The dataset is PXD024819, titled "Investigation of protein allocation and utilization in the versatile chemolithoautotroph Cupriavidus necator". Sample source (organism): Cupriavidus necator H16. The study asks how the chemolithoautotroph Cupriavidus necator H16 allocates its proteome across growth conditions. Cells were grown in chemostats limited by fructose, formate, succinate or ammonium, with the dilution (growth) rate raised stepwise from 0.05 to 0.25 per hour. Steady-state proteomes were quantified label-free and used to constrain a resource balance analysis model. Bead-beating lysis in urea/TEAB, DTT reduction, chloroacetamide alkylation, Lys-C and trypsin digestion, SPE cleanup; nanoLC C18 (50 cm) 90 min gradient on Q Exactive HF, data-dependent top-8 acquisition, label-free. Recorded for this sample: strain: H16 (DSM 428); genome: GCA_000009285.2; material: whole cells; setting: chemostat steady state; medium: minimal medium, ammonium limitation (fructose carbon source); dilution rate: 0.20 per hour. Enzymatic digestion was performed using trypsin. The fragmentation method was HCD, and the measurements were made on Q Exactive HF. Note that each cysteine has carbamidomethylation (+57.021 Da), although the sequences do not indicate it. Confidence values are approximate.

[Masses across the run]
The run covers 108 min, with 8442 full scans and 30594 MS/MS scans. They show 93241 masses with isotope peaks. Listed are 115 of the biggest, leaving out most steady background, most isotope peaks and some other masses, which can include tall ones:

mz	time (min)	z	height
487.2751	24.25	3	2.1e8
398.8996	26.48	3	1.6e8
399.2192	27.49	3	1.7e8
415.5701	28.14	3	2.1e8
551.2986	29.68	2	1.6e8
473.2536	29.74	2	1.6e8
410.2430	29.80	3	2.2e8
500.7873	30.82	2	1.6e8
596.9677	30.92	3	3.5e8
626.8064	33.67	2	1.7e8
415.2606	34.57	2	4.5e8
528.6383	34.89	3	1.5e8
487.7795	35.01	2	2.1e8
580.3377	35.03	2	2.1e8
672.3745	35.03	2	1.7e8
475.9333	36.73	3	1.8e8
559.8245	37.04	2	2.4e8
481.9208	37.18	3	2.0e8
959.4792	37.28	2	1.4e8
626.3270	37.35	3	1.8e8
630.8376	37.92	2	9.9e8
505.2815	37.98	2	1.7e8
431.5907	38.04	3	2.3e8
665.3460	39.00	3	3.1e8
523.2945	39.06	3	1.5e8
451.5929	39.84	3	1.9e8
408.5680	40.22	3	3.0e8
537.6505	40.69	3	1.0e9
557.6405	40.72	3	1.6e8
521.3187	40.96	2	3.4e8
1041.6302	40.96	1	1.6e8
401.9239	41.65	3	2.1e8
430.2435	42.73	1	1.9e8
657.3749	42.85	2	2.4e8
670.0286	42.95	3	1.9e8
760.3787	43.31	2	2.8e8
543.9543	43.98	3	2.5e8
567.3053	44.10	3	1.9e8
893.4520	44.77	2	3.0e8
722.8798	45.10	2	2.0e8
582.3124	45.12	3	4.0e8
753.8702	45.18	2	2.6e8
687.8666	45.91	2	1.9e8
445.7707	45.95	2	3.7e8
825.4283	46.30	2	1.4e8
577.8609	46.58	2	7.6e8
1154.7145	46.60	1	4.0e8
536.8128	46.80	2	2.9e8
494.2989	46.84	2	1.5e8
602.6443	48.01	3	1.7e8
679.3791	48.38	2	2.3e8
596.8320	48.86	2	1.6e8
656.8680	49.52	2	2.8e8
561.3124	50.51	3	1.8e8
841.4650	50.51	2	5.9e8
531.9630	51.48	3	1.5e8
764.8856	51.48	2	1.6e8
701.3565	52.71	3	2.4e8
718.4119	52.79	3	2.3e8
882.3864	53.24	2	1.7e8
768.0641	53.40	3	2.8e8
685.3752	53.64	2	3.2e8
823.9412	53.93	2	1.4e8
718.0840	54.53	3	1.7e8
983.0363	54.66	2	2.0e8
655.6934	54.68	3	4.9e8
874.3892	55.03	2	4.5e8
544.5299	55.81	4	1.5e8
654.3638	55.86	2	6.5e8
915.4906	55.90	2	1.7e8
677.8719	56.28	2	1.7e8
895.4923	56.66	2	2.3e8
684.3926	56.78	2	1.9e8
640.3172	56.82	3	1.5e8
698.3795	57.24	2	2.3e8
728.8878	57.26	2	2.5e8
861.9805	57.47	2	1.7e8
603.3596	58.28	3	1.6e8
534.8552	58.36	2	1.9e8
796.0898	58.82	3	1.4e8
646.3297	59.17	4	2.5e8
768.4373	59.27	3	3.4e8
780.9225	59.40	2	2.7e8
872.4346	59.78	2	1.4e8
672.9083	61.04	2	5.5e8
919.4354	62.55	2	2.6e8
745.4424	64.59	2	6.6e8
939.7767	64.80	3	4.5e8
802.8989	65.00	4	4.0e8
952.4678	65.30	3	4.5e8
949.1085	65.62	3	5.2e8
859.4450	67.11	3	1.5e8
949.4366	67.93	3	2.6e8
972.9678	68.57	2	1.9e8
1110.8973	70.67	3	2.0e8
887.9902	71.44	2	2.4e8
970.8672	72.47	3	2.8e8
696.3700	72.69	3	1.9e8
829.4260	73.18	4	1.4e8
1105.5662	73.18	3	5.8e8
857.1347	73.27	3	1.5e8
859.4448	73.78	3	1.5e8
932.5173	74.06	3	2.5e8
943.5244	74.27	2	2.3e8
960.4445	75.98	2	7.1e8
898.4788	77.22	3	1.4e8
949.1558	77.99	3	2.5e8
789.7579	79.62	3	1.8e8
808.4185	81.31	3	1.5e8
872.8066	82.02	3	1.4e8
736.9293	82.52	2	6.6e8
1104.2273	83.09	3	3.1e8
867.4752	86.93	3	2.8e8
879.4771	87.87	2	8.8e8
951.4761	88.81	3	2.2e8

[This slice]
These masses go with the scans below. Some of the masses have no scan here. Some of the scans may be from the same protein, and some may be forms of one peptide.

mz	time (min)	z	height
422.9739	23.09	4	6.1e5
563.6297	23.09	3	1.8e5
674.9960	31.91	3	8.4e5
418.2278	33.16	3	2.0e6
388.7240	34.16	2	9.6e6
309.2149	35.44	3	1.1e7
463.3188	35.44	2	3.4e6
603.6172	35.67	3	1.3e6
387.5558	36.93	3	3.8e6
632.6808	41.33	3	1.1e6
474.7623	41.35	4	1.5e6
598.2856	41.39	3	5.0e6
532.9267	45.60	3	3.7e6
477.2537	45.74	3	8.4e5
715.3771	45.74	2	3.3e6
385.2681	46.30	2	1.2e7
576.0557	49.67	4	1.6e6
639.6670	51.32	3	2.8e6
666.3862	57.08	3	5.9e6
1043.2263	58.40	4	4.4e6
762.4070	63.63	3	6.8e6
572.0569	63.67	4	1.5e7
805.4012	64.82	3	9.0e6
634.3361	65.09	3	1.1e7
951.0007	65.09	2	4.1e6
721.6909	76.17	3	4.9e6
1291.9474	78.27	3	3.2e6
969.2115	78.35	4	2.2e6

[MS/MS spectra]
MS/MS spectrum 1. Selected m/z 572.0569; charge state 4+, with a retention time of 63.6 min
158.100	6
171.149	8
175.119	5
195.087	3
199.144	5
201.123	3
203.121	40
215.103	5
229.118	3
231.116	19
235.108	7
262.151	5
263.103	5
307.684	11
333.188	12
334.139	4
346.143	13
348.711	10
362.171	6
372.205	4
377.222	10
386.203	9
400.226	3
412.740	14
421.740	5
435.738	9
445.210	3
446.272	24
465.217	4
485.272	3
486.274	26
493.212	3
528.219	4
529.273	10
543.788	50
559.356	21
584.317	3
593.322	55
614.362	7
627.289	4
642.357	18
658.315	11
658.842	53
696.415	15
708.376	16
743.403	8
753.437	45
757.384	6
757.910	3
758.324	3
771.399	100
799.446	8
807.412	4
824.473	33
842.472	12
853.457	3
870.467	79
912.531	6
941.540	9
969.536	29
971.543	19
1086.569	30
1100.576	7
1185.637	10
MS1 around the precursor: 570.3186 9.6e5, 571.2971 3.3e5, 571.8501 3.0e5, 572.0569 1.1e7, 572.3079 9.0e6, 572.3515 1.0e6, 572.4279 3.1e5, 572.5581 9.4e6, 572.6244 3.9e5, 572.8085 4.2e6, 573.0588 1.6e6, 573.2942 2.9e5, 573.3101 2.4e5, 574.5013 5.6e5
First choice: LDRGSIEVVMVDFAGHILASR
Confidence: 0.99
Source protein: ROK family protein (frcR, Q0K140)
Peaks accounted for: internal VV-CO at 171.149, y1 at 175.119, internal GH at 195.087, internal VV at 199.144, a2 at 201.123, internal VM-CO at 203.121, internal VD at 215.103, b2 at 229.118, internal VM at 231.116, internal DF-CO at 235.108, y2 at 262.151, internal DF at 263.103, y3 at 333.188, internal DFA at 334.139, internal MVD at 346.143, y6^2 at 348.711, internal VDF at 362.171, y7^2 at 377.222, b7^2 at 386.203, y8^2 at 412.740, b8^2 at 435.738, internal VMVD at 445.210, y4 at 446.272, b9^2 at 485.272, y9^2 at 486.274, internal MVDF at 493.212, b5 at 529.273, y10^2 at 543.788, y5 at 559.356, y11-H2O^2 at 584.317, y11^2 at 593.322, a6 at 614.362, b6 at 642.357, y12^2 at 658.842, y6 at 696.415, y13^2 at 708.376, a7 at 743.403, y7 at 753.437, y14^2 at 757.910, b7 at 771.399, y8 at 824.473, a8 at 842.472, b8 at 870.467, a9 at 941.540, b9 at 969.536, y9 at 971.543, y10 at 1086.569, b10 at 1100.576, y11 at 1185.637

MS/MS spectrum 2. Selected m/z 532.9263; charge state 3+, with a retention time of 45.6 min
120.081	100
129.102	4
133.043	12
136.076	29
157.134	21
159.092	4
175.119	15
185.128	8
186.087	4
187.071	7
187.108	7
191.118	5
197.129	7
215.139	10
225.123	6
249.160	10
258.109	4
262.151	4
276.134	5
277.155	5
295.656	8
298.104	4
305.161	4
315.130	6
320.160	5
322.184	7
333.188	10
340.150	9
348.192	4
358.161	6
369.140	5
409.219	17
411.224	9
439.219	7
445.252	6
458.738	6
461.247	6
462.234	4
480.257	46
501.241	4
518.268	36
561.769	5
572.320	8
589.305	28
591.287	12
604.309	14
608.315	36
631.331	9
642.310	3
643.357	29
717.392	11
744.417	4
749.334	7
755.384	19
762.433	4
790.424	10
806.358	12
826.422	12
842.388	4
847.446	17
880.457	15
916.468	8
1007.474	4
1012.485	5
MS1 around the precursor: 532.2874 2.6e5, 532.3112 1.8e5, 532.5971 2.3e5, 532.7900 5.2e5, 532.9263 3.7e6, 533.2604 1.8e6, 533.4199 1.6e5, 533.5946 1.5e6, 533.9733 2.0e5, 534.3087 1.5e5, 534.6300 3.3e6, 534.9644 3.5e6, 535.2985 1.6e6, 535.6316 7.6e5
First choice: ELDVQGEAFQASFR
Confidence: 0.99
Source protein: ROK family protein (frcR, Q0K140)
Peaks accounted for: imm(F) at 120.081, y1 at 175.119, internal QG at 186.087, internal GE at 187.071, a2 at 215.139, b2-H2O at 225.123, internal GEA at 258.109, internal FQ at 276.134, y5-H2O^2 at 295.656, y2-NH3 at 305.161, internal QGE at 315.130, y2 at 322.184, b3-H2O at 340.150, b3 at 358.161, y3 at 409.219, b4-H2O at 439.219, y4 at 480.257, y10-H2O^2 at 561.769, y5-NH3 at 591.287, y5 at 608.315, b6 at 642.310, y6 at 755.384, y7 at 826.422, b8 at 842.388, y9 at 1012.485
Likely interfering peptide: ALYLAAWEK, charge 2, m/z 532.79; its peaks: b2 at 185.128, b3 at 348.192, y3 at 462.234, y5 at 604.309, y6 at 717.392, y7 at 880.457

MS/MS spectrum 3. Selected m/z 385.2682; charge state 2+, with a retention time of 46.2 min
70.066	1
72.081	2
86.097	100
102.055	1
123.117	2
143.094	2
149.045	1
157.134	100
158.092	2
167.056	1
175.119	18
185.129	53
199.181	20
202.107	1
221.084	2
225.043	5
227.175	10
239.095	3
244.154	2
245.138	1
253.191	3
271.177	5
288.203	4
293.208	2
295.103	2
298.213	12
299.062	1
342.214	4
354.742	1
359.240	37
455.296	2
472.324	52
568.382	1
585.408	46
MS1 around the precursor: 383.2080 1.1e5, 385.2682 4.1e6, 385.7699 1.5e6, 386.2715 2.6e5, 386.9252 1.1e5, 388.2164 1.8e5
First choice: ALLLALR
Confidence: 0.90
Also possible: ALLLAIR, 0.10
I/L variants: identical fragment masses.
Source protein: ROK family protein (frcR, Q0K140)
Peaks accounted for (top candidate): imm(L/I) at 86.097, a2 at 157.134, y1-NH3 at 158.092, y1 at 175.119, b2 at 185.129, internal LL-CO at 199.181, internal LL at 227.175, y2-NH3 at 271.177, y2 at 288.203, y5^2 at 293.208, b3 at 298.213, y3-NH3 at 342.214, y3 at 359.240, y4-NH3 at 455.296, y4 at 472.324, y5-NH3 at 568.382, y5 at 585.408

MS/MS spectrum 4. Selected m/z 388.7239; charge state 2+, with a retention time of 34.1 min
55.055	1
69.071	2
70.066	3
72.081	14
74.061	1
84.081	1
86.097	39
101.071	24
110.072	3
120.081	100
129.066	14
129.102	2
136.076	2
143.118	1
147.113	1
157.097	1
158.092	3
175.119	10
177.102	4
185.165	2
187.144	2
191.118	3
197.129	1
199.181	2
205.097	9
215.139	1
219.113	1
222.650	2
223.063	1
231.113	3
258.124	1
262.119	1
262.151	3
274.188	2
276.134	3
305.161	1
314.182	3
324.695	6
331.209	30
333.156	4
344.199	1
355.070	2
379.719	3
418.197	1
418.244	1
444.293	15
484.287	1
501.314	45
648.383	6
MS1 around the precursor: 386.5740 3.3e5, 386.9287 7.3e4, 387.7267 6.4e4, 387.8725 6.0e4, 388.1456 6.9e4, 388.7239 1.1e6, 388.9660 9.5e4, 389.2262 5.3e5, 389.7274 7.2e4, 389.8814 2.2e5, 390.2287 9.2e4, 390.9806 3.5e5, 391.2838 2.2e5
First choice: GAFGIGVR
Confidence: 0.65
Also possible: GAFGLGVR, 0.35
I/L variants: identical fragment masses.
Source protein: ROK family protein (frcR, Q0K140)
Peaks accounted for (top candidate): imm(V) at 72.081, imm(L/I) at 86.097, a2 at 101.071, imm(F) at 120.081, b2 at 129.066, internal GV-CO at 129.102, internal GV at 157.097, y1-NH3 at 158.092, y1 at 175.119, internal FG-CO at 177.102, internal AF-CO at 191.118, internal FG at 205.097, internal AF at 219.113, y4^2 at 222.650, b3-H2O at 258.124, y2 at 274.188, b3 at 276.134, a4 at 305.161, y3-NH3 at 314.182, y6^2 at 324.695, y3 at 331.209, b4 at 333.156, prec-H2O^2 at 379.719, y4 at 444.293, y5-NH3 at 484.287, y5 at 501.314, y6 at 648.383

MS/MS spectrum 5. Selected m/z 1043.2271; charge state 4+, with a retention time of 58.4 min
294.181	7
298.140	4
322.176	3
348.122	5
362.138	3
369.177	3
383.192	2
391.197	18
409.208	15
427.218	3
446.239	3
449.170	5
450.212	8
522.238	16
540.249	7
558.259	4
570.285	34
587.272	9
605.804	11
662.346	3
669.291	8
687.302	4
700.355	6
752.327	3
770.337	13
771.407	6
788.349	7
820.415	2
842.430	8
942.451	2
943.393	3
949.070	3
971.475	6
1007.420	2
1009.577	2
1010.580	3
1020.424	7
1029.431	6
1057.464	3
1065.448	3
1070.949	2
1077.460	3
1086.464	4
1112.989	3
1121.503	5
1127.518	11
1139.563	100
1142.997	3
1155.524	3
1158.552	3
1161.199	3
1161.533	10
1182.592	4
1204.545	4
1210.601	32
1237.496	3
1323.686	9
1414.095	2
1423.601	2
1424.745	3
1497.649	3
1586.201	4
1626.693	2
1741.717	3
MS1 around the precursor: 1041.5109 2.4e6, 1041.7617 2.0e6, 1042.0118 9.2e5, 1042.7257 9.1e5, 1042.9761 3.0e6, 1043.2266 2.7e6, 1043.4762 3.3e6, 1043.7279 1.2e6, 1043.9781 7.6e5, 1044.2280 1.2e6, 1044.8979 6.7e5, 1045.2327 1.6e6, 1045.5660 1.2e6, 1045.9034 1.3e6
First choice: EPISMETPIGDDDDSHLGDFIEDTNTLAPAEAALHGSMR at M+2
Confidence: 0.99
Source protein: RNA polymerase sigma factor RpoD (rpoD, A0AAE5ZF55)
Peaks accounted for: internal PAE at 298.140, b3-H2O at 322.176, internal SME at 348.122, internal MET at 362.138, internal APAE at 369.177, internal PIGD at 383.192, b4-H2O at 409.208, b4 at 427.218, internal SMET at 449.170, y4 at 450.212, b5-H2O at 540.249, b5 at 558.259, y11^2 at 570.285, y5 at 587.272, y12^2 at 605.804, y13^2 at 662.346, b6-H2O at 669.291, b6 at 687.302, y6 at 700.355, b7-H2O at 770.337, b7 at 788.349, y16^2 at 820.415, y8 at 842.430, y18^2 at 942.451, y9 at 971.475, y30^3 at 1057.464, b20-H2O^2 at 1077.460, b20^2 at 1086.464, y32^3 at 1127.518, y11 at 1139.563, b21^2 at 1142.997, y22^2 at 1158.552, y33^3 at 1161.199, y33^3 iso1 at 1161.533, y12 at 1210.601, y13 at 1323.686, b26-H2O^2 at 1414.095

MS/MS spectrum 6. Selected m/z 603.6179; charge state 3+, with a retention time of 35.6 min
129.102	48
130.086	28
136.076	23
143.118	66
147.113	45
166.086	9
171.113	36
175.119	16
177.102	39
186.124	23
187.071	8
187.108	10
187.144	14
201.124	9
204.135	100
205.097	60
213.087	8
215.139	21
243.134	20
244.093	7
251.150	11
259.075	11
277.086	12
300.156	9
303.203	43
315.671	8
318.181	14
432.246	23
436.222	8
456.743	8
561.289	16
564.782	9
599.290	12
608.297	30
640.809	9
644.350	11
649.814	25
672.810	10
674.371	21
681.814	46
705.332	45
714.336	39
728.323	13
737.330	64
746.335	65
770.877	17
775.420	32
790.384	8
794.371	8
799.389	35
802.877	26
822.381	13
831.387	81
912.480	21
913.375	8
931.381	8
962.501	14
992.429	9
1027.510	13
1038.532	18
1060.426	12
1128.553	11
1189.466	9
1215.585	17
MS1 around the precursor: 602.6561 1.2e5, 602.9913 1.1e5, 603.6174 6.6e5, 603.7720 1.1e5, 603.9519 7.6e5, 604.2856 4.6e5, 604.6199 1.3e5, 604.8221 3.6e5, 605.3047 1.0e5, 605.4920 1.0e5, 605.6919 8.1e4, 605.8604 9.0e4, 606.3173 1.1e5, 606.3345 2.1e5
First choice: FGIEM(+15.99)STDHTLEEVGK
Confidence: 0.99
Source protein: RNA polymerase sigma factor RpoD (rpoD, A0AAE5ZF55)
Peaks accounted for: y1-H2O at 129.102, y1-NH3 at 130.086, internal GI-CO at 143.118, y1 at 147.113, internal GI at 171.113, a2 at 177.102, y2-H2O at 186.124, y2-NH3 at 187.108, internal TL-CO at 187.144, y2 at 204.135, b2 at 205.097, internal TL at 215.139, internal IE at 243.134, internal EM(+15.99)-H2O at 259.075, internal EM(+15.99) at 277.086, internal GIE at 300.156, y3 at 303.203, b3 at 318.181, y4 at 432.246, y8^2 at 456.743, y5 at 561.289, y10^2 at 564.782, y11-H2O^2 at 599.290, y11^2 at 608.297, y12-CH4SO^2 at 649.814, y12-H2O^2 at 672.810, y6 at 674.371, y12^2 at 681.814, y13-CH4SO^2 at 714.336, y13-H2O^2 at 737.330, y13^2 at 746.335, y14-CH4SO^2 at 770.877, y7 at 775.420, y14-NH3^2 at 794.371, y15-CH4SO^2 at 799.389, y14^2 at 802.877, y15-H2O^2 at 822.381, y15^2 at 831.387, y8 at 912.480, y9 at 1027.510, y10 at 1128.553, y11 at 1215.585

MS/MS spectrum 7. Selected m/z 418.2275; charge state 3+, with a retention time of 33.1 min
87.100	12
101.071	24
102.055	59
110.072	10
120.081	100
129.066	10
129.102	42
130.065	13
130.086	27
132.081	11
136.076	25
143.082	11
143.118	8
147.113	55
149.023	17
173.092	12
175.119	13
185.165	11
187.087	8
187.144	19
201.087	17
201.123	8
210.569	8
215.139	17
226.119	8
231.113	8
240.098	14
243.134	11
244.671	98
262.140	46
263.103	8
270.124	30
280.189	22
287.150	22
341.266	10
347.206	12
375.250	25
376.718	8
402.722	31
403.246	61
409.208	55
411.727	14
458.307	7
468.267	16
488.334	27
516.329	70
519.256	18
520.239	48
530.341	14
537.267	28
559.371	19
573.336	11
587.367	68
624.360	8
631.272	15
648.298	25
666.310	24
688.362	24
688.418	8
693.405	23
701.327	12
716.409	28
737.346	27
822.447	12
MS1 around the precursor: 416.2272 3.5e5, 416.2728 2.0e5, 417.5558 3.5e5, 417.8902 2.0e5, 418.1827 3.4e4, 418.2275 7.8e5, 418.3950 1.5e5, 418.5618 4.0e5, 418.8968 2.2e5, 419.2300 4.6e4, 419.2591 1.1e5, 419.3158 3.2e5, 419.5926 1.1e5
First choice: FRVIAEQFDK
Confidence: 0.99
Source protein: RNA polymerase sigma factor RpoD (rpoD, A0AAE5ZF55)
Peaks accounted for: imm(Q) at 101.071, imm(E) at 102.055, imm(F) at 120.081, y1-H2O at 129.102, y1-NH3 at 130.086, y1 at 147.113, internal AE-CO at 173.092, internal AE at 201.087, y2 at 262.140, internal FD at 263.103, b2-NH3 at 287.150, a3 at 375.250, b3 at 403.246, y3 at 409.208, a4 at 488.334, b4 at 516.329, y4-H2O at 519.256, y4-NH3 at 520.239, y4 at 537.267, a5 at 559.371, b5 at 587.367, y5-H2O at 648.298, y5 at 666.310, a6 at 688.418, b6 at 716.409, y6 at 737.346

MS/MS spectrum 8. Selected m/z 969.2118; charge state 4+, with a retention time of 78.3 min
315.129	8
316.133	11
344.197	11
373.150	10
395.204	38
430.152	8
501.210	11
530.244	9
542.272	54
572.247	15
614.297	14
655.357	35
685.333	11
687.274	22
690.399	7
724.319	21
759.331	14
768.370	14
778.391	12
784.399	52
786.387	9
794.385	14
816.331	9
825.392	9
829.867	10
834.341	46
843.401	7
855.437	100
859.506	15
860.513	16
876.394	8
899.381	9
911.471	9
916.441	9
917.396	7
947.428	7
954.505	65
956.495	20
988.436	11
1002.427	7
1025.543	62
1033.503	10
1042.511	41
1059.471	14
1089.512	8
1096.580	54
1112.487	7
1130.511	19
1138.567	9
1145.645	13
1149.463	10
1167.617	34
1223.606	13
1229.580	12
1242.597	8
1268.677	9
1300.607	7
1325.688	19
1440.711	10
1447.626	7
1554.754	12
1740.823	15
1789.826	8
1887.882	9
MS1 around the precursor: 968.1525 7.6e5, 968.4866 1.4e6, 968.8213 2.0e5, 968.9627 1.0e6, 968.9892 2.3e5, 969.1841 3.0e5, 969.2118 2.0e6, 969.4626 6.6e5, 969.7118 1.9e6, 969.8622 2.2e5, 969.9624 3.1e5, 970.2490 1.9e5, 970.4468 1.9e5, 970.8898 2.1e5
First choice: AWDQADFPAM(+15.99)LNAATGLPVFGENDGTAAAVAELFYGR at M+1
Confidence: 0.90
Also possible: AWDQADFPSMLNAATGLPVFGENDGTAAAVAELFYGR at M+1, 0.05
More than one peptide fits the precursor and some of the fragments.
Source protein: ROK family protein (frcR, Q0K140)
Peaks accounted for (top candidate): internal DQA at 315.129, internal PAM(+15.99) at 316.133, internal PVF at 344.197, b3 at 373.150, y3 at 395.204, b4 at 501.210, y4 at 542.272, b5 at 572.247, internal PAM(+15.99)LNA at 614.297, y5 at 655.357, b6 at 687.274, y6 at 784.399, b7-H2O at 816.331, b7 at 834.341, y7 at 855.437, y8 at 954.505, b9 at 1002.427, y9 at 1025.543, y20-H2O^2 at 1033.503, y20^2 at 1042.511, y10 at 1096.580, b10 at 1149.463, y11 at 1167.617, y13 at 1325.688, y14 at 1440.711, b13 at 1447.626, y15 at 1554.754, y17 at 1740.823, b17 at 1789.826, y18 at 1887.882

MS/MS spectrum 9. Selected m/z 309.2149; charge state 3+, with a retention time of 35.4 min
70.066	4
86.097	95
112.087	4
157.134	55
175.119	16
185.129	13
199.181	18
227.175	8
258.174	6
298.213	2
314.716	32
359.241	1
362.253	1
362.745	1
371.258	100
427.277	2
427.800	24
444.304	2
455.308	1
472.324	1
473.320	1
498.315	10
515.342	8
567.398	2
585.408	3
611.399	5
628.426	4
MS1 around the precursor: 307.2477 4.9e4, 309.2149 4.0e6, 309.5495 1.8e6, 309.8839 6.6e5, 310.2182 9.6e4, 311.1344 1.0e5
Compared with scan 3, the neutral mass is about 156.10 Da heavier. The peaks in common include that scan's b2, b3 and y1. Shifted by that mass, divided by the ion's charge: scan 3's y2 to 444.304 (y3 here), y3 to 515.342 (y4 here), y4 to 628.426 (y5 here), y5^2 to 371.258 (y6^2 here).
First choice: ALLLALRR
Confidence: 0.90
Also possible: ALLLAIRR, 0.10
I/L variants: identical fragment masses.
Source protein: ROK family protein (frcR, Q0K140)
Peaks accounted for (top candidate): imm(L/I) at 86.097, imm(R-NH3) at 112.087, a2 at 157.134, y1 at 175.119, b2 at 185.129, internal LL-CO at 199.181, internal LL at 227.175, y4^2 at 258.174, b3 at 298.213, y5^2 at 314.716, y6-NH3^2 at 362.745, y6^2 at 371.258, y3-NH3 at 427.277, y7^2 at 427.800, y3 at 444.304, y4-NH3 at 498.315, y4 at 515.342, y5-NH3 at 611.399, y5 at 628.426

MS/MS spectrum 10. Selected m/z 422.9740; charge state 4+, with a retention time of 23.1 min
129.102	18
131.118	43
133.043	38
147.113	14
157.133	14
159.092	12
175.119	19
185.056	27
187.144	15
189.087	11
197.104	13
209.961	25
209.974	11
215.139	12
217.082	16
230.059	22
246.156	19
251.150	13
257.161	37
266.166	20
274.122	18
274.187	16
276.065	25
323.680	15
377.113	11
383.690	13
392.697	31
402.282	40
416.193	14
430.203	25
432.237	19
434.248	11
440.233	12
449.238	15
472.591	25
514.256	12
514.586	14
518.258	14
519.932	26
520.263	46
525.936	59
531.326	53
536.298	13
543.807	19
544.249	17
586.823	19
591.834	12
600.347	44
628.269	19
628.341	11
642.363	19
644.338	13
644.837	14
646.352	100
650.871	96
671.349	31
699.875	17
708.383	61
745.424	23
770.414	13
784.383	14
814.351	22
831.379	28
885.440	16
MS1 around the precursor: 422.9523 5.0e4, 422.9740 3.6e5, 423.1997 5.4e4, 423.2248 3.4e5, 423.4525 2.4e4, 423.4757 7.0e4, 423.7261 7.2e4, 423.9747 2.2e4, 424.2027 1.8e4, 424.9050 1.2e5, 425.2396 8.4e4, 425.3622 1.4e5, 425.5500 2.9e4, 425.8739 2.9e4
First choice: LCDTLRGQVDEVRK
Confidence: 0.99
Source protein: RNA polymerase sigma factor RpoD (rpoD, A0AAE5ZF55)
Peaks accounted for: y1-H2O at 129.102, imm(C(cam)) at 133.043, y1 at 147.113, internal TL-CO at 187.144, internal DT-CO at 189.087, internal TL at 215.139, internal DT at 217.082, y4-H2O^2 at 257.161, y4^2 at 266.166, b2 at 274.122, internal CD at 276.065, y5^2 at 323.680, internal CDT at 377.113, y3 at 402.282, y11^3 at 434.248, y12^3 at 472.591, y13^3 at 525.936, y4 at 531.326, y9^2 at 543.807, y10-NH3^2 at 591.834, y10^2 at 600.347, y5-H2O at 628.341, y11-NH3^2 at 642.363, y5 at 646.352, y11^2 at 650.871, y12-NH3^2 at 699.875, y12^2 at 708.383, y6 at 745.424

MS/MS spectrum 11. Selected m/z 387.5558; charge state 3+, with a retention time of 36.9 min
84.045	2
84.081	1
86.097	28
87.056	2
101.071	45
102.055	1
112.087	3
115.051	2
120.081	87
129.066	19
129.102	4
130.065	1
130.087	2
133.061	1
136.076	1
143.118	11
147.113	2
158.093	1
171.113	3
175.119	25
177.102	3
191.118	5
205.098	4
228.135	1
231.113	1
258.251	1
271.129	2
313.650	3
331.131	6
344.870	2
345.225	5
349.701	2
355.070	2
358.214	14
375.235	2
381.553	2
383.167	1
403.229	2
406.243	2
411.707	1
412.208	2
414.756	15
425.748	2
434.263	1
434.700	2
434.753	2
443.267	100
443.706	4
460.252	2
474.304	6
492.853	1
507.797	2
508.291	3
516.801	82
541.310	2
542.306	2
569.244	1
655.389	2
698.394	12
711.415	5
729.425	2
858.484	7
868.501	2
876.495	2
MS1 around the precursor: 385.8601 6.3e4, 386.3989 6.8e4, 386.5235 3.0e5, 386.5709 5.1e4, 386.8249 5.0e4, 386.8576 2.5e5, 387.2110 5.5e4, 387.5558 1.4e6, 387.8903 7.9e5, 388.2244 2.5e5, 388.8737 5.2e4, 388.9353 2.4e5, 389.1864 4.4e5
First choice: GAFGIGVRLDR
Confidence: 0.65
Also possible: GAFGLGVRLDR, 0.35
I/L variants: identical fragment masses.
Source protein: ROK family protein (frcR, Q0K140)
Peaks accounted for (top candidate): imm(L/I) at 86.097, a2 at 101.071, imm(R-NH3) at 112.087, imm(F) at 120.081, b2 at 129.066, internal GI-CO at 143.118, y1-NH3 at 158.093, internal GI at 171.113, y1 at 175.119, internal FG-CO at 177.102, internal FG at 205.098, internal GIG at 228.135, y9^3 at 344.870, y6-NH3^2 at 349.701, y6^2 at 358.214, prec-H2O^3 at 381.553, y3 at 403.229, y7-NH3^2 at 406.243, y7^2 at 414.756, y8-H2O^2 at 434.263, y8-NH3^2 at 434.753, y8^2 at 443.267, y9-H2O^2 at 507.797, y9-NH3^2 at 508.291, y9^2 at 516.801, y4-NH3 at 542.306, y6-NH3 at 698.394, y8-NH3 at 868.501

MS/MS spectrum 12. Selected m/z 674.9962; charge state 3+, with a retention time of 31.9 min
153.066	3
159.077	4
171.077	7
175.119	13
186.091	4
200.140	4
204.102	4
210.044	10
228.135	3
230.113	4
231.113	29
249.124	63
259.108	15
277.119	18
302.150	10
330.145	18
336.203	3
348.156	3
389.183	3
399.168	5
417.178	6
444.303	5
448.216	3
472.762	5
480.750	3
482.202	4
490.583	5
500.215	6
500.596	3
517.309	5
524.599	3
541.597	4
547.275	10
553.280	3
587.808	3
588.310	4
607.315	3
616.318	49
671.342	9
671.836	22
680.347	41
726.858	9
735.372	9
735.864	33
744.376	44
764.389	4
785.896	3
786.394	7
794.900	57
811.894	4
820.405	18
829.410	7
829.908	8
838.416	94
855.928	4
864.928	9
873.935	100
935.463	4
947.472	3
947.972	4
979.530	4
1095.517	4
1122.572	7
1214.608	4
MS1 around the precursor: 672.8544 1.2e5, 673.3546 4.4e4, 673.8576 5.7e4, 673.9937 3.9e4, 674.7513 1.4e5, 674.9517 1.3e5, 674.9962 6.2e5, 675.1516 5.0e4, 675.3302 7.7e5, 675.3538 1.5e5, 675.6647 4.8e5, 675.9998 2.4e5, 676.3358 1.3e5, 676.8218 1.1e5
First choice: EFASTQQGTEEELELRR
Confidence: 0.99
Source protein: RNA polymerase sigma factor RpoD (rpoD, A0AAE5ZF55)
Peaks accounted for: internal AS at 159.077, y1 at 175.119, internal TQ at 230.113, a2 at 249.124, b2-H2O at 259.108, b2 at 277.119, b3-H2O at 330.145, b3 at 348.156, b4-H2O at 417.178, y3 at 444.303, y7^2 at 472.762, y9^2 at 587.808, y9^2 iso1 at 588.310, y10-H2O^2 at 607.315, y10^2 at 616.318, y11-H2O^2 at 671.342, y11-NH3^2 at 671.836, y11^2 at 680.347, y12-H2O^2 at 735.372, y12-NH3^2 at 735.864, y12^2 at 744.376, y13-H2O^2 at 785.896, y13-NH3^2 at 786.394, y13^2 at 794.900, y14-H2O^2 at 829.410, y14-NH3^2 at 829.908, y14^2 at 838.416, y15-H2O^2 at 864.928, y15^2 at 873.935, y16^2 at 947.472, y16^2 iso1 at 947.972, y10-NH3 at 1214.608

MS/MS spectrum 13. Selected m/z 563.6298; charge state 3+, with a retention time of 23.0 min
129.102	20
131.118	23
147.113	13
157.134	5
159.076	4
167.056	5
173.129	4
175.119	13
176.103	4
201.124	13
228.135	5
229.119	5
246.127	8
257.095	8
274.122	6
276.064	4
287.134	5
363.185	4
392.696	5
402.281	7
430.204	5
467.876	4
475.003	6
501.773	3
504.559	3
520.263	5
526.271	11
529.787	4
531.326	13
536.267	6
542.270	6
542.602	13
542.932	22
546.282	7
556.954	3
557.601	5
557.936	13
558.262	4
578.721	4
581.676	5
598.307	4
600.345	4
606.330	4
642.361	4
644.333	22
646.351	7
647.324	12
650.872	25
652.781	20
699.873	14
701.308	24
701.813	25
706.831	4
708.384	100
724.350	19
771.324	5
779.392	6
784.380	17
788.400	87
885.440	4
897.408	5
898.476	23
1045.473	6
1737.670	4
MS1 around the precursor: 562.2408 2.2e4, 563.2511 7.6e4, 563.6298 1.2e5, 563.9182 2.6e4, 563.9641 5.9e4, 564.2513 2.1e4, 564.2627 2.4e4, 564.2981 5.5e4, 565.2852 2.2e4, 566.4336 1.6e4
The same neutral mass as scan 10, at another charge and at about the same time. The peaks in common include that scan's b2, y1, y3, y4, y5, y10^2, y11^2 and y12^2.
First choice: LCDTLRGQVDEVRK
Confidence: 0.99
Source protein: RNA polymerase sigma factor RpoD (rpoD, A0AAE5ZF55)
Peaks accounted for: y1-H2O at 129.102, y1 at 147.113, a2 at 246.127, b2 at 274.122, y3 at 402.281, y4 at 531.326, y10^2 at 600.345, y11-NH3^2 at 642.361, y5 at 646.351, y11^2 at 650.872, y12-NH3^2 at 699.873, y12^2 at 708.384, y13-H2O^2 at 779.392, y13^2 at 788.400

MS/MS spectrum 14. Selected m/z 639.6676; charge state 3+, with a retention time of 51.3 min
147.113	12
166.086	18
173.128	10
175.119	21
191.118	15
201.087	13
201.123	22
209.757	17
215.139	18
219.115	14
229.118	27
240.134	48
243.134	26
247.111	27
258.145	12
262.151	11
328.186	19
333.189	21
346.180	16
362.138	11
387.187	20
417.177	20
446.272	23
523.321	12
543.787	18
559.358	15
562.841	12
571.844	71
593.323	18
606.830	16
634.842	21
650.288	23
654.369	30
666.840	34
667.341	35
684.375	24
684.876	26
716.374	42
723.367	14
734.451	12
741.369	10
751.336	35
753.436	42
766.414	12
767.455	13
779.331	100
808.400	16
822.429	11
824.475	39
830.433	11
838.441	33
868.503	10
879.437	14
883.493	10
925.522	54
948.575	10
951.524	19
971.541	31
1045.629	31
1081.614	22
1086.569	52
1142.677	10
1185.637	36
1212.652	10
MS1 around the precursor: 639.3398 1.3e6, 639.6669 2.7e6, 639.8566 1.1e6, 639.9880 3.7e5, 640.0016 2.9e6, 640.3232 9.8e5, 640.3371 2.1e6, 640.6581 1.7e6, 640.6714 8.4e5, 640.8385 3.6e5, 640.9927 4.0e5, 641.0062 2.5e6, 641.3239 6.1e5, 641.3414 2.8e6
Compared with scan 1, the neutral mass is about 368.22 Da lighter. Shared peaks include scan 1's y5, y7, y8, y9, y10, y10^2, y11 and y11^2.
First choice: GSIEVVM(+15.99)VDFAGHILASR
Confidence: 0.99
Source protein: ROK family protein (frcR, Q0K140)
Peaks accounted for: y1 at 175.119, b3-H2O at 240.134, b3 at 258.145, y2 at 262.151, internal EVV at 328.186, y3 at 333.189, internal VVM(+15.99) at 346.180, internal M(+15.99)VD at 362.138, b4 at 387.187, y4 at 446.272, y10^2 at 543.787, y5 at 559.358, y11^2 at 593.323, y12-CH4SO^2 at 634.842, y12^2 at 666.840, y12^2 iso1 at 667.341, y13-CH4SO^2 at 684.375, y13-CH4SO^2 iso1 at 684.876, y13^2 at 716.374, y7 at 753.436, y8 at 824.475, y15^2 at 830.433, y9 at 971.541, y10 at 1086.569, y11 at 1185.637

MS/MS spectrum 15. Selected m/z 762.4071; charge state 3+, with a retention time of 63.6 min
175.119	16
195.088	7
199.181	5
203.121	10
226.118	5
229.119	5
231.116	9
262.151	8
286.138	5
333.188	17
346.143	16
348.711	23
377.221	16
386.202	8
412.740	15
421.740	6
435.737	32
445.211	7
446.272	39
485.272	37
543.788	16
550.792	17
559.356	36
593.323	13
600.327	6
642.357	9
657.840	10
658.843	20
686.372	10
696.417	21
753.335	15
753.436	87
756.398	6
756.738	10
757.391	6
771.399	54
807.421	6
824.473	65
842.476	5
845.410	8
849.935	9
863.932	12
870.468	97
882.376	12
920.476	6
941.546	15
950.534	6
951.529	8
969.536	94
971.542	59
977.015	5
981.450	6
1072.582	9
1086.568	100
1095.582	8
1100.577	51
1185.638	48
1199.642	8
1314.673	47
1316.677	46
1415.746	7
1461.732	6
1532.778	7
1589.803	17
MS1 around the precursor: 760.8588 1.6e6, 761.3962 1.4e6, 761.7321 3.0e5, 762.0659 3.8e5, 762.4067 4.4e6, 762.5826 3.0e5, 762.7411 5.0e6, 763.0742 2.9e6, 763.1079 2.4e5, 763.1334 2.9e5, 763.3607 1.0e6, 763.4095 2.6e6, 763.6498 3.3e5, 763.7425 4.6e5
Same neutral mass as scan 1, at another charge and at about the same time. Shared peaks include that scan's y8, y8^2, y9, y10, y10^2, y11, y11^2 and y12^2.
First choice: LDRGSIEVVMVDFAGHILASR
Confidence: 0.99
Source protein: ROK family protein (frcR, Q0K140)
Peaks accounted for: y1 at 175.119, internal GH at 195.088, internal VM-CO at 203.121, b2 at 229.119, internal VM at 231.116, y2 at 262.151, y3 at 333.188, internal MVD at 346.143, y6^2 at 348.711, y7^2 at 377.221, b7^2 at 386.202, y8^2 at 412.740, b8^2 at 435.737, internal VMVD at 445.211, y4 at 446.272, b9^2 at 485.272, y10^2 at 543.788, b10^2 at 550.792, y5 at 559.356, y11^2 at 593.323, b11^2 at 600.327, b6 at 642.357, b12^2 at 657.840, y12^2 at 658.843, y19^3 at 686.372, y6 at 696.417, y7 at 753.436, prec-H2O^3 at 756.398, prec-NH3^3 at 756.738, b7 at 771.399, y8 at 824.473, a8 at 842.476, b16^2 at 863.932, b8 at 870.468, b17^2 at 920.476, a9 at 941.546, b9-H2O at 951.529, b9 at 969.536, y9 at 971.542, b18^2 at 977.015, a10 at 1072.582, y10 at 1086.568, b10 at 1100.577, y11 at 1185.638, b11 at 1199.642, b12 at 1314.673, y12 at 1316.677, y13 at 1415.746, b13 at 1461.732, b14 at 1532.778, b15 at 1589.803

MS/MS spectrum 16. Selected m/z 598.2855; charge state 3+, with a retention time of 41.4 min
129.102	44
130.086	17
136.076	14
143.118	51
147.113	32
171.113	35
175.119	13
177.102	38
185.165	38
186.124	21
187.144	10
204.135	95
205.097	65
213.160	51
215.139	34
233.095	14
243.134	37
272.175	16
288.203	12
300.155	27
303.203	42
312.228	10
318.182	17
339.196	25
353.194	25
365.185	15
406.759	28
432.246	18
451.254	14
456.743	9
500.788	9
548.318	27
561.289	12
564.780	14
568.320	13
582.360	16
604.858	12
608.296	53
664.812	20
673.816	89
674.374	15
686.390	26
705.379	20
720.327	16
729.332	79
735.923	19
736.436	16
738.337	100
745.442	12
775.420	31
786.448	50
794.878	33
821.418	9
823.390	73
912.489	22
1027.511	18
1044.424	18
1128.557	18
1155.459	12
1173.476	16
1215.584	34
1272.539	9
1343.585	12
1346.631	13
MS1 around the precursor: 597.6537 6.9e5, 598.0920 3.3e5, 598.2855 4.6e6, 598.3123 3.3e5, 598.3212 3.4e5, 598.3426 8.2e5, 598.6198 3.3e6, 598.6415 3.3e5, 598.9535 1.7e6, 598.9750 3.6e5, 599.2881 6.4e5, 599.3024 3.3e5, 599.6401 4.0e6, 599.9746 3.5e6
Against scan 6, the neutral mass is about 16.00 Da lighter. Shared peaks include that scan's y6, y7, y8^2, y9, y10, y10^2, y11 and y11^2. Shifted by that mass, divided by the ion's charge: that scan's y12^2 to 673.816, y13^2 to 738.337, y14^2 to 794.878, y15^2 to 823.390.
First choice: FGIEMSTDHTLEEVGK
Confidence: 0.99
Source protein: RNA polymerase sigma factor RpoD (rpoD, A0AAE5ZF55)
Peaks accounted for: y1-H2O at 129.102, y1-NH3 at 130.086, internal GI-CO at 143.118, y1 at 147.113, internal GI at 171.113, a2 at 177.102, y2-H2O at 186.124, internal TL-CO at 187.144, y2 at 204.135, b2 at 205.097, internal TL at 215.139, internal IE at 243.134, internal GIE at 300.155, y3 at 303.203, b3 at 318.182, y4 at 432.246, y8^2 at 456.743, y5 at 561.289, y10^2 at 564.780, y11^2 at 608.296, y12-H2O^2 at 664.812, y12^2 at 673.816, y6 at 674.374, y13-H2O^2 at 729.332, y13^2 at 738.337, y7 at 775.420, y14^2 at 794.878, y15^2 at 823.390, y9 at 1027.511, y10 at 1128.557, y11 at 1215.584, b12-H2O at 1343.585, y12 at 1346.631

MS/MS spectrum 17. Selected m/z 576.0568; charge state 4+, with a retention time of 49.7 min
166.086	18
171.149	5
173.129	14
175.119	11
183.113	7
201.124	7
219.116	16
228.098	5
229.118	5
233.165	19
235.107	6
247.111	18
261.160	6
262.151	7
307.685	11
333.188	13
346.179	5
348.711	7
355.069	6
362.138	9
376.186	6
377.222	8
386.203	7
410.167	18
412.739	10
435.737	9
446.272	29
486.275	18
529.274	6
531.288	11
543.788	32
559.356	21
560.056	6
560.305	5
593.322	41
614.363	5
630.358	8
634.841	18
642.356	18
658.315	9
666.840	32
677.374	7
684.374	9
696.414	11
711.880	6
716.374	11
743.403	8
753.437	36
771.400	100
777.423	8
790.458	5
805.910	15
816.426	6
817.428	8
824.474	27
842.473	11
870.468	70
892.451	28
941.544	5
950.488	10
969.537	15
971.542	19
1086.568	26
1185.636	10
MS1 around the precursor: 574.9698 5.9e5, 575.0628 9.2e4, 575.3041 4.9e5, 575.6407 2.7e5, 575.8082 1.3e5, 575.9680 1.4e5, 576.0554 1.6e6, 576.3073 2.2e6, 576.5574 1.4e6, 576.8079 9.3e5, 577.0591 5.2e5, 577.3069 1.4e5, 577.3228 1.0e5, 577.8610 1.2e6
Relative to scan 15, this peptide measures about 16.00 Da heavier. Recurring here: that scan's y7^2, y8, y8^2, y9, y10, y10^2, y11 and y11^2. Moved by the same mass, divided by the ion's charge: that scan's y12^2 to 666.840.
First choice: LDRGSIEVVM(+15.99)VDFAGHILASR
Confidence: 0.99
Source protein: ROK family protein (frcR, Q0K140)
Peaks accounted for: y1 at 175.119, a2 at 201.124, internal VM(+15.99)-CO at 219.116, b2 at 229.118, internal VM(+15.99) at 247.111, y2 at 262.151, y3 at 333.188, internal VVM(+15.99) at 346.179, y6^2 at 348.711, internal M(+15.99)VD at 362.138, y7^2 at 377.222, b7^2 at 386.203, y8^2 at 412.739, b8^2 at 435.737, y4 at 446.272, y9^2 at 486.275, b5 at 529.274, y10^2 at 543.788, y5 at 559.356, prec-CH4SO^4 at 560.056, prec-CH4SO^4 iso1 at 560.305, y11^2 at 593.322, a6 at 614.363, y12-CH4SO^2 at 634.841, b6 at 642.356, y12^2 at 666.840, y13-CH4SO^2 at 684.374, y6 at 696.414, y13^2 at 716.374, a7 at 743.403, y7 at 753.437, b7 at 771.400, y8 at 824.474, a8 at 842.473, b8 at 870.468, a9 at 941.544, y18-NH3^2 at 950.488, b9 at 969.537, y9 at 971.542, y10 at 1086.568, y11 at 1185.636

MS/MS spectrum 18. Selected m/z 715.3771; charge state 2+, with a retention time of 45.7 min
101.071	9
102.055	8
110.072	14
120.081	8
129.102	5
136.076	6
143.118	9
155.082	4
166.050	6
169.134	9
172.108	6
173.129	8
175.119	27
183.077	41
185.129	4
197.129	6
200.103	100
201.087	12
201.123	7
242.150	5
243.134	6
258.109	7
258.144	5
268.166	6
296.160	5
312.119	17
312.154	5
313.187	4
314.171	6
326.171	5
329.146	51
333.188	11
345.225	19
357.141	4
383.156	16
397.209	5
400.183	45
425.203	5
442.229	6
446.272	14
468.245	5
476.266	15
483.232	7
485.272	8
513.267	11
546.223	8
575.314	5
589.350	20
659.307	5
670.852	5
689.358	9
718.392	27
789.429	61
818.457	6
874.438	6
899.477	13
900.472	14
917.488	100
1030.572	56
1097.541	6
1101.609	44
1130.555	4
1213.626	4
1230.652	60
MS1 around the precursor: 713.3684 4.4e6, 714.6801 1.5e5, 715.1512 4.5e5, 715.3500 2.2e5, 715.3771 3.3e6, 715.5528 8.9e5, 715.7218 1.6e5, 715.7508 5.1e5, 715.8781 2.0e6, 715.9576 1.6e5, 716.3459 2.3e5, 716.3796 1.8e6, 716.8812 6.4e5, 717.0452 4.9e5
First choice: AQEAIQAELMGIR
Confidence: 0.99
Source protein: RNA polymerase sigma factor RpoD (rpoD, A0AAE5ZF55)
Peaks accounted for: imm(Q) at 101.071, imm(E) at 102.055, a2 at 172.108, y1 at 175.119, b2-NH3 at 183.077, internal AI at 185.129, b2 at 200.103, internal EA at 201.087, internal IQ at 242.150, internal EL at 243.134, internal QE at 258.109, internal EAI-H2O at 296.160, b3-NH3 at 312.119, internal AIQ at 313.187, internal EAI at 314.171, b3 at 329.146, y3 at 345.225, b4-NH3 at 383.156, b4 at 400.183, internal QEAI at 442.229, y4 at 476.266, a5 at 485.272, b5 at 513.267, y5 at 589.350, y12-H2O^2 at 670.852, y6 at 718.392, y7 at 789.429, y8-H2O at 899.477, y8 at 917.488, y9 at 1030.572, y10 at 1101.609, y11-NH3 at 1213.626, y11 at 1230.652

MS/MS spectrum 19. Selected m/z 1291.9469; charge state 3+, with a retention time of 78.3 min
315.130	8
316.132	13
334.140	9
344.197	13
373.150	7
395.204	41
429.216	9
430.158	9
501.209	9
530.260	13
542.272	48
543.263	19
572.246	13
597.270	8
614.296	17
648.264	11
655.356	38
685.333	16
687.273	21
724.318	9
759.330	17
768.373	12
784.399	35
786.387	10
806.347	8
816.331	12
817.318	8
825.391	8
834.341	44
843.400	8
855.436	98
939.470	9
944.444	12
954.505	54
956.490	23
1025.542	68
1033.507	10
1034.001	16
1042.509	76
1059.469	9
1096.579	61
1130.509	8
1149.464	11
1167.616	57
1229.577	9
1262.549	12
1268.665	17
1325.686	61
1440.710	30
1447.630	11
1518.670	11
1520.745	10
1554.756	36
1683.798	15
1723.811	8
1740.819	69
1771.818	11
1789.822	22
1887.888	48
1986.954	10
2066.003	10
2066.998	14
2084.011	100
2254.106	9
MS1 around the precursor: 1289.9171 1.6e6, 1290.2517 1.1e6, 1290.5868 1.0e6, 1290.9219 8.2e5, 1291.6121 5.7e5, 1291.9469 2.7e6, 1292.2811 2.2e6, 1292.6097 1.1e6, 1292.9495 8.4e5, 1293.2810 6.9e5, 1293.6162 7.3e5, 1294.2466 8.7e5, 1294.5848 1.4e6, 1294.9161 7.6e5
First choice: AWDQADFPAM(+15.99)LNAATGLPVFGENDGTAAAVAELFYGR at M+1
Confidence: 0.65
Also possible: AWDQADFPSMLNAATGLPVFGENDGTAAAVAELFYGR at M+1, 0.30
More than one peptide fits the precursor and some of the fragments.
Source protein: ROK family protein (frcR, Q0K140), if the peptide is right
Peaks accounted for (top candidate): internal DQA at 315.130, internal PAM(+15.99) at 316.132, internal ADF at 334.140, internal PVF at 344.197, b3 at 373.150, y3 at 395.204, internal PAM(+15.99)L at 429.216, internal DQAD at 430.158, b4 at 501.209, internal PVFGE at 530.260, y4 at 542.272, internal PAM(+15.99)LN at 543.263, b5 at 572.246, internal PAM(+15.99)LNA at 614.296, y5 at 655.356, b6 at 687.273, y6 at 784.399, a7 at 806.347, b7-H2O at 816.331, b7-NH3 at 817.318, b7 at 834.341, y7 at 855.436, y18^2 at 944.444, y8 at 954.505, y9 at 1025.542, y20-H2O^2 at 1033.507, y20-NH3^2 at 1034.001, y20^2 at 1042.509, y10 at 1096.579, b10 at 1149.464, y11 at 1167.616, b11 at 1262.549, y12 at 1268.665, y13 at 1325.686, y14 at 1440.710, b13 at 1447.630, b14 at 1518.670, y15 at 1554.756, y16 at 1683.798, y17 at 1740.819, b17-H2O at 1771.818, b17 at 1789.822, y18 at 1887.888, y19 at 1986.954, y20-H2O at 2066.003, y20-NH3 at 2066.998, y20 at 2084.011, y22 at 2254.106

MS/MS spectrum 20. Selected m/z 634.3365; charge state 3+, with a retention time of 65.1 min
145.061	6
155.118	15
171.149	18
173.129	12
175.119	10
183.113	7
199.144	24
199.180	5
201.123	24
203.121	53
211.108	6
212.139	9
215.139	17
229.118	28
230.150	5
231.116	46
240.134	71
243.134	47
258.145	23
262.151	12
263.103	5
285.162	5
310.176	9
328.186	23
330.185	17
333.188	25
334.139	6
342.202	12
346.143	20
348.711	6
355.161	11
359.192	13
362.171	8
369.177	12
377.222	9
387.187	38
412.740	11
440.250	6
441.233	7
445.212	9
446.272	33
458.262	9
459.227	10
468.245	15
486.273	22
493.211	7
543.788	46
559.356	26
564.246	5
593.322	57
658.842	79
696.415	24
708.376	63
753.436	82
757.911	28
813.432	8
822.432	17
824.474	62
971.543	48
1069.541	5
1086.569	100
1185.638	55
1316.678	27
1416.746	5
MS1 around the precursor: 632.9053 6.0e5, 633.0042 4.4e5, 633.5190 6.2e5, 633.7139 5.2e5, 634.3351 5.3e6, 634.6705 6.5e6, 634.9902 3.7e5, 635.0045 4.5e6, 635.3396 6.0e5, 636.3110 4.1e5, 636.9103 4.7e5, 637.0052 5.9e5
Compared with scan 14, the neutral mass is about 15.99 Da lighter. The peaks in common include scan 14's y5, y7, y8, y9, y10, y10^2, y11 and y11^2. Moved by the same mass, divided by the ion's charge: scan 14's y12^2 to 658.842, y13^2 to 708.376, y15^2 to 822.432.
First choice: GSIEVVMVDFAGHILASR
Confidence: 0.99
Source protein: ROK family protein (frcR, Q0K140)
Peaks accounted for: b2 at 145.061, internal VV-CO at 171.149, internal SI-CO at 173.129, y1 at 175.119, internal SI-H2O at 183.113, internal VV at 199.144, internal SI at 201.123, internal VM-CO at 203.121, internal EV-H2O at 211.108, internal IE-CO at 215.139, internal EV at 229.118, a3 at 230.150, internal VM at 231.116, b3-H2O at 240.134, internal IE at 243.134, b3 at 258.145, y2 at 262.151, internal DF at 263.103, internal EVV-H2O at 310.176, internal EVV at 328.186, internal VVM at 330.185, y3 at 333.188, internal DFA at 334.139, internal IEV at 342.202, internal MVD at 346.143, y6^2 at 348.711, a4 at 359.192, internal VDF at 362.171, b4-H2O at 369.177, y7^2 at 377.222, b4 at 387.187, y8^2 at 412.740, internal VMVD at 445.212, y4 at 446.272, internal EVVM at 459.227, b5-H2O at 468.245, y9^2 at 486.273, internal MVDF at 493.211, y10^2 at 543.788, y5 at 559.356, y11^2 at 593.322, y12^2 at 658.842, y6 at 696.415, y13^2 at 708.376, y7 at 753.436, y14^2 at 757.911, y15-H2O^2 at 813.432, y15^2 at 822.432, y8 at 824.474, y9 at 971.543, y10-NH3 at 1069.541, y10 at 1086.569, y11 at 1185.638, y12 at 1316.678

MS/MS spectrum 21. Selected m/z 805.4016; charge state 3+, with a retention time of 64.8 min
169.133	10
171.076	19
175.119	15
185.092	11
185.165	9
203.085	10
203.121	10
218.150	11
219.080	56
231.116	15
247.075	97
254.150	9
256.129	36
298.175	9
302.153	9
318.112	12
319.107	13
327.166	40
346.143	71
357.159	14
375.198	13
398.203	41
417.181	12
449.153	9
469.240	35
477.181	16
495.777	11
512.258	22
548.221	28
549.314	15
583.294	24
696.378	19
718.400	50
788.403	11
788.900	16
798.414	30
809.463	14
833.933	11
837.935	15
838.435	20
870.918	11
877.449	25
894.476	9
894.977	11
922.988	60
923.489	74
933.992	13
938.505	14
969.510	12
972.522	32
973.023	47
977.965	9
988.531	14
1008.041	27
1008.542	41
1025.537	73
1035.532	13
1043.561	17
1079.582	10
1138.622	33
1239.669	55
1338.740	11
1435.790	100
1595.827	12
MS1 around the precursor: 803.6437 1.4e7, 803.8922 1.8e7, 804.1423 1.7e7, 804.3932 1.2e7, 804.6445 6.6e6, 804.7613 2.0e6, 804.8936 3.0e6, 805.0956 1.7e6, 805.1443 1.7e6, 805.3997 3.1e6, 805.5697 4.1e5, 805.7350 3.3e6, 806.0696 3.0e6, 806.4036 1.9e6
First choice: DMVMAISACPVTISEILAHAER
Confidence: 0.99
Source protein: RNA polymerase sigma factor RpoD (rpoD, A0AAE5ZF55)
Peaks accounted for: y1 at 175.119, internal MA at 203.085, internal MV-CO at 203.121, a2 at 219.080, internal MV at 231.116, b2 at 247.075, internal PVT at 298.175, internal VMA at 302.153, internal SAC at 319.107, b3 at 346.143, internal CPV at 357.159, y3 at 375.198, b4 at 477.181, y4 at 512.258, b5 at 548.221, y5 at 583.294, y6 at 696.378, y13^2 at 718.400, y14^2 at 798.414, y7 at 809.463, y15^2 at 833.933, y16^2 at 877.449, y17^2 at 933.992, y8 at 938.505, y18^2 at 969.510, y9 at 1025.537, y10 at 1138.622, y11 at 1239.669, y12 at 1338.740, y13 at 1435.790, y14 at 1595.827

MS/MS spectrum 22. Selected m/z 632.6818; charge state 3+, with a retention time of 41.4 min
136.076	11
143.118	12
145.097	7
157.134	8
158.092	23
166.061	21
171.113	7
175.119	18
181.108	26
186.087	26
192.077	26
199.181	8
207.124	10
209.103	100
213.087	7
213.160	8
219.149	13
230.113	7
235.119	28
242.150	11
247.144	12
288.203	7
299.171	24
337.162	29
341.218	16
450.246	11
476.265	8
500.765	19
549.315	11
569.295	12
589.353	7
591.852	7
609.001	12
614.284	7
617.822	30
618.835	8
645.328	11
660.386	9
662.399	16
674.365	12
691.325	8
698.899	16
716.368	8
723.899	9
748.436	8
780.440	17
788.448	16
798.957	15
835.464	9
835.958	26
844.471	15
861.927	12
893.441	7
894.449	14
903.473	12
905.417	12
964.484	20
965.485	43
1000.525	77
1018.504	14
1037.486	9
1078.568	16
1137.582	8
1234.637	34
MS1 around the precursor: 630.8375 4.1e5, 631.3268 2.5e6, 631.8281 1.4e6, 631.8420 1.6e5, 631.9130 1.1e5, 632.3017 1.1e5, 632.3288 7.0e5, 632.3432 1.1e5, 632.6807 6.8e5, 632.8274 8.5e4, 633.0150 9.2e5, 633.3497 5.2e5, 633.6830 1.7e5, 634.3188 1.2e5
First choice: AHQLVLPHPDQALAMVR
Confidence: 0.99
Source protein: ROK family protein (frcR, Q0K140)
Peaks accounted for: y1-NH3 at 158.092, y1 at 175.119, a2 at 181.108, internal PH-CO at 207.124, b2 at 209.103, internal PD at 213.087, internal LV at 213.160, internal PH at 235.119, internal QL at 242.150, b3 at 337.162, internal QLV at 341.218, b4 at 450.246, y4 at 476.265, y9^2 at 500.765, b5 at 549.315, y10^2 at 569.295, y5 at 589.353, y16^3 at 609.001, y11^2 at 617.822, y6 at 660.386, b6 at 662.399, y12^2 at 674.365, y13^2 at 723.899, y14^2 at 780.440, y7 at 788.448, y15-H2O^2 at 835.464, y15-NH3^2 at 835.958, y15^2 at 844.471, y8 at 903.473, y9 at 1000.525, y10 at 1137.582, y11 at 1234.637

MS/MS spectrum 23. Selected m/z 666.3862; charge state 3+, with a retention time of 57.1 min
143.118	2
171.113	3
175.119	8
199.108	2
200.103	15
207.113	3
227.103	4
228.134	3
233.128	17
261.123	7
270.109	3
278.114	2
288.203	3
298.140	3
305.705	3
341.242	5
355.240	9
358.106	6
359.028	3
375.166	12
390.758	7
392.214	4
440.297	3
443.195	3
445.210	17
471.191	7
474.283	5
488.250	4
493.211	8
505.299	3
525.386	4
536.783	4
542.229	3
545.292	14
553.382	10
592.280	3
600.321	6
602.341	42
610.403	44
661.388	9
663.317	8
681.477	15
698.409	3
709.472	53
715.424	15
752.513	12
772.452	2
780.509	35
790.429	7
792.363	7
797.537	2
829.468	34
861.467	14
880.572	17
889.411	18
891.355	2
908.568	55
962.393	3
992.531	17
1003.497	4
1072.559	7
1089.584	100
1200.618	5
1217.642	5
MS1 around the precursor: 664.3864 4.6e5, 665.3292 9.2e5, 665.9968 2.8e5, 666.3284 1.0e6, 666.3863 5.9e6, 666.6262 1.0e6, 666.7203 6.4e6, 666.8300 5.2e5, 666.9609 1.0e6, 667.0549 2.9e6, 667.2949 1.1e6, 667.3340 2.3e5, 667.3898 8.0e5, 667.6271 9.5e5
First choice: RLLGIGVAQPYNLGAWLR
Confidence: 0.99
Source protein: ROK family protein (frcR, Q0K140)
Peaks accounted for: internal LG-CO at 143.118, internal LG at 171.113, y1 at 175.119, internal AQ at 200.103, internal NL at 228.134, internal PY-CO at 233.128, internal PY at 261.123, internal YN at 278.114, y2 at 288.203, b6^2 at 305.705, b7^2 at 355.240, internal PYN at 375.166, b8^2 at 390.758, b4 at 440.297, y3 at 474.283, internal PYNL at 488.250, a5 at 525.386, y9-NH3^2 at 536.783, y9^2 at 545.292, b5 at 553.382, y5 at 602.341, b6 at 610.403, a7 at 681.477, b13^2 at 698.409, b7 at 709.472, y6 at 715.424, a8 at 752.513, b8 at 780.509, y7 at 829.468, a9 at 880.572, b9 at 908.568, y8 at 992.531, y9-NH3 at 1072.559, y9 at 1089.584, y10-NH3 at 1200.618, y10 at 1217.642

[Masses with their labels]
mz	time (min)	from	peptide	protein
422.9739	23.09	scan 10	LCDTLRGQVDEVRK	rpoD
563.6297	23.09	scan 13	LCDTLRGQVDEVRK	rpoD
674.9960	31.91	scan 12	EFASTQQGTEEELELRR	rpoD
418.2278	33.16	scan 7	FRVIAEQFDK	rpoD
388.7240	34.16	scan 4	GAFGIGVR (I or L uncertain)	frcR
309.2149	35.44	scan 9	ALLLALRR	frcR
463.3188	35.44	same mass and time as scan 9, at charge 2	ALLLALRR	frcR
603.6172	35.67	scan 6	FGIEM(+15.99)STDHTLEEVGK	rpoD
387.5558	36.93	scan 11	GAFGIGVRLDR (I or L uncertain)	frcR
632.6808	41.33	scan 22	AHQLVLPHPDQALAMVR	frcR
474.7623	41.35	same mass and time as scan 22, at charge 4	AHQLVLPHPDQALAMVR	frcR
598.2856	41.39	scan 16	FGIEMSTDHTLEEVGK	rpoD
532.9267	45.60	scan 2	ELDVQGEAFQASFR	frcR
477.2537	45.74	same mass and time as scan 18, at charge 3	AQEAIQAELMGIR	rpoD
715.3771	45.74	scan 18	AQEAIQAELMGIR	rpoD
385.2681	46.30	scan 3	ALLLALR	frcR
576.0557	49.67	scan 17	LDRGSIEVVM(+15.99)VDFAGHILASR	frcR
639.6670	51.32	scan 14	GSIEVVM(+15.99)VDFAGHILASR	frcR
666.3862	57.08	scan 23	RLLGIGVAQPYNLGAWLR	frcR
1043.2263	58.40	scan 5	EPISMETPIGDDDDSHLGDFIEDTNTLAPAEAALHGSMR at M+2	rpoD
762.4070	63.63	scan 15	LDRGSIEVVMVDFAGHILASR	frcR
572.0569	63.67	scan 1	LDRGSIEVVMVDFAGHILASR	frcR
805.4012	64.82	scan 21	DMVMAISACPVTISEILAHAER	rpoD
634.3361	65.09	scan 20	GSIEVVMVDFAGHILASR	frcR
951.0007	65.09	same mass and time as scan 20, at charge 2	GSIEVVMVDFAGHILASR	frcR
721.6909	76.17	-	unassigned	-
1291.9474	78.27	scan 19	AWDQADFPAM(+15.99)LNAATGLPVFGENDGTAAAVAELFYGR at M+1 (uncertain)	frcR, if the peptide is right
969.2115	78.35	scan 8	AWDQADFPAM(+15.99)LNAATGLPVFGENDGTAAAVAELFYGR at M+1	frcR

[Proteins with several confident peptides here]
- Scans 1, 2, 3, 4, 8, 9, 11, 14, 15, 17, 20, 22 and 23: 10 peptides of ROK family protein (frcR, Q0K140). These scans cover residues 22-29, 86-131 and 148-216 of its 422 residues. Scan 19 may belong here too.
- Scans 5, 6, 7, 10, 12, 13, 16, 18 and 21: 7 peptides of RNA polymerase sigma factor RpoD (rpoD, A0AAE5ZF55). These scans cover residues 216-232, 359-380, 457-466, 484-496, 505-518, 739-777 and 799-814 of its 850 residues.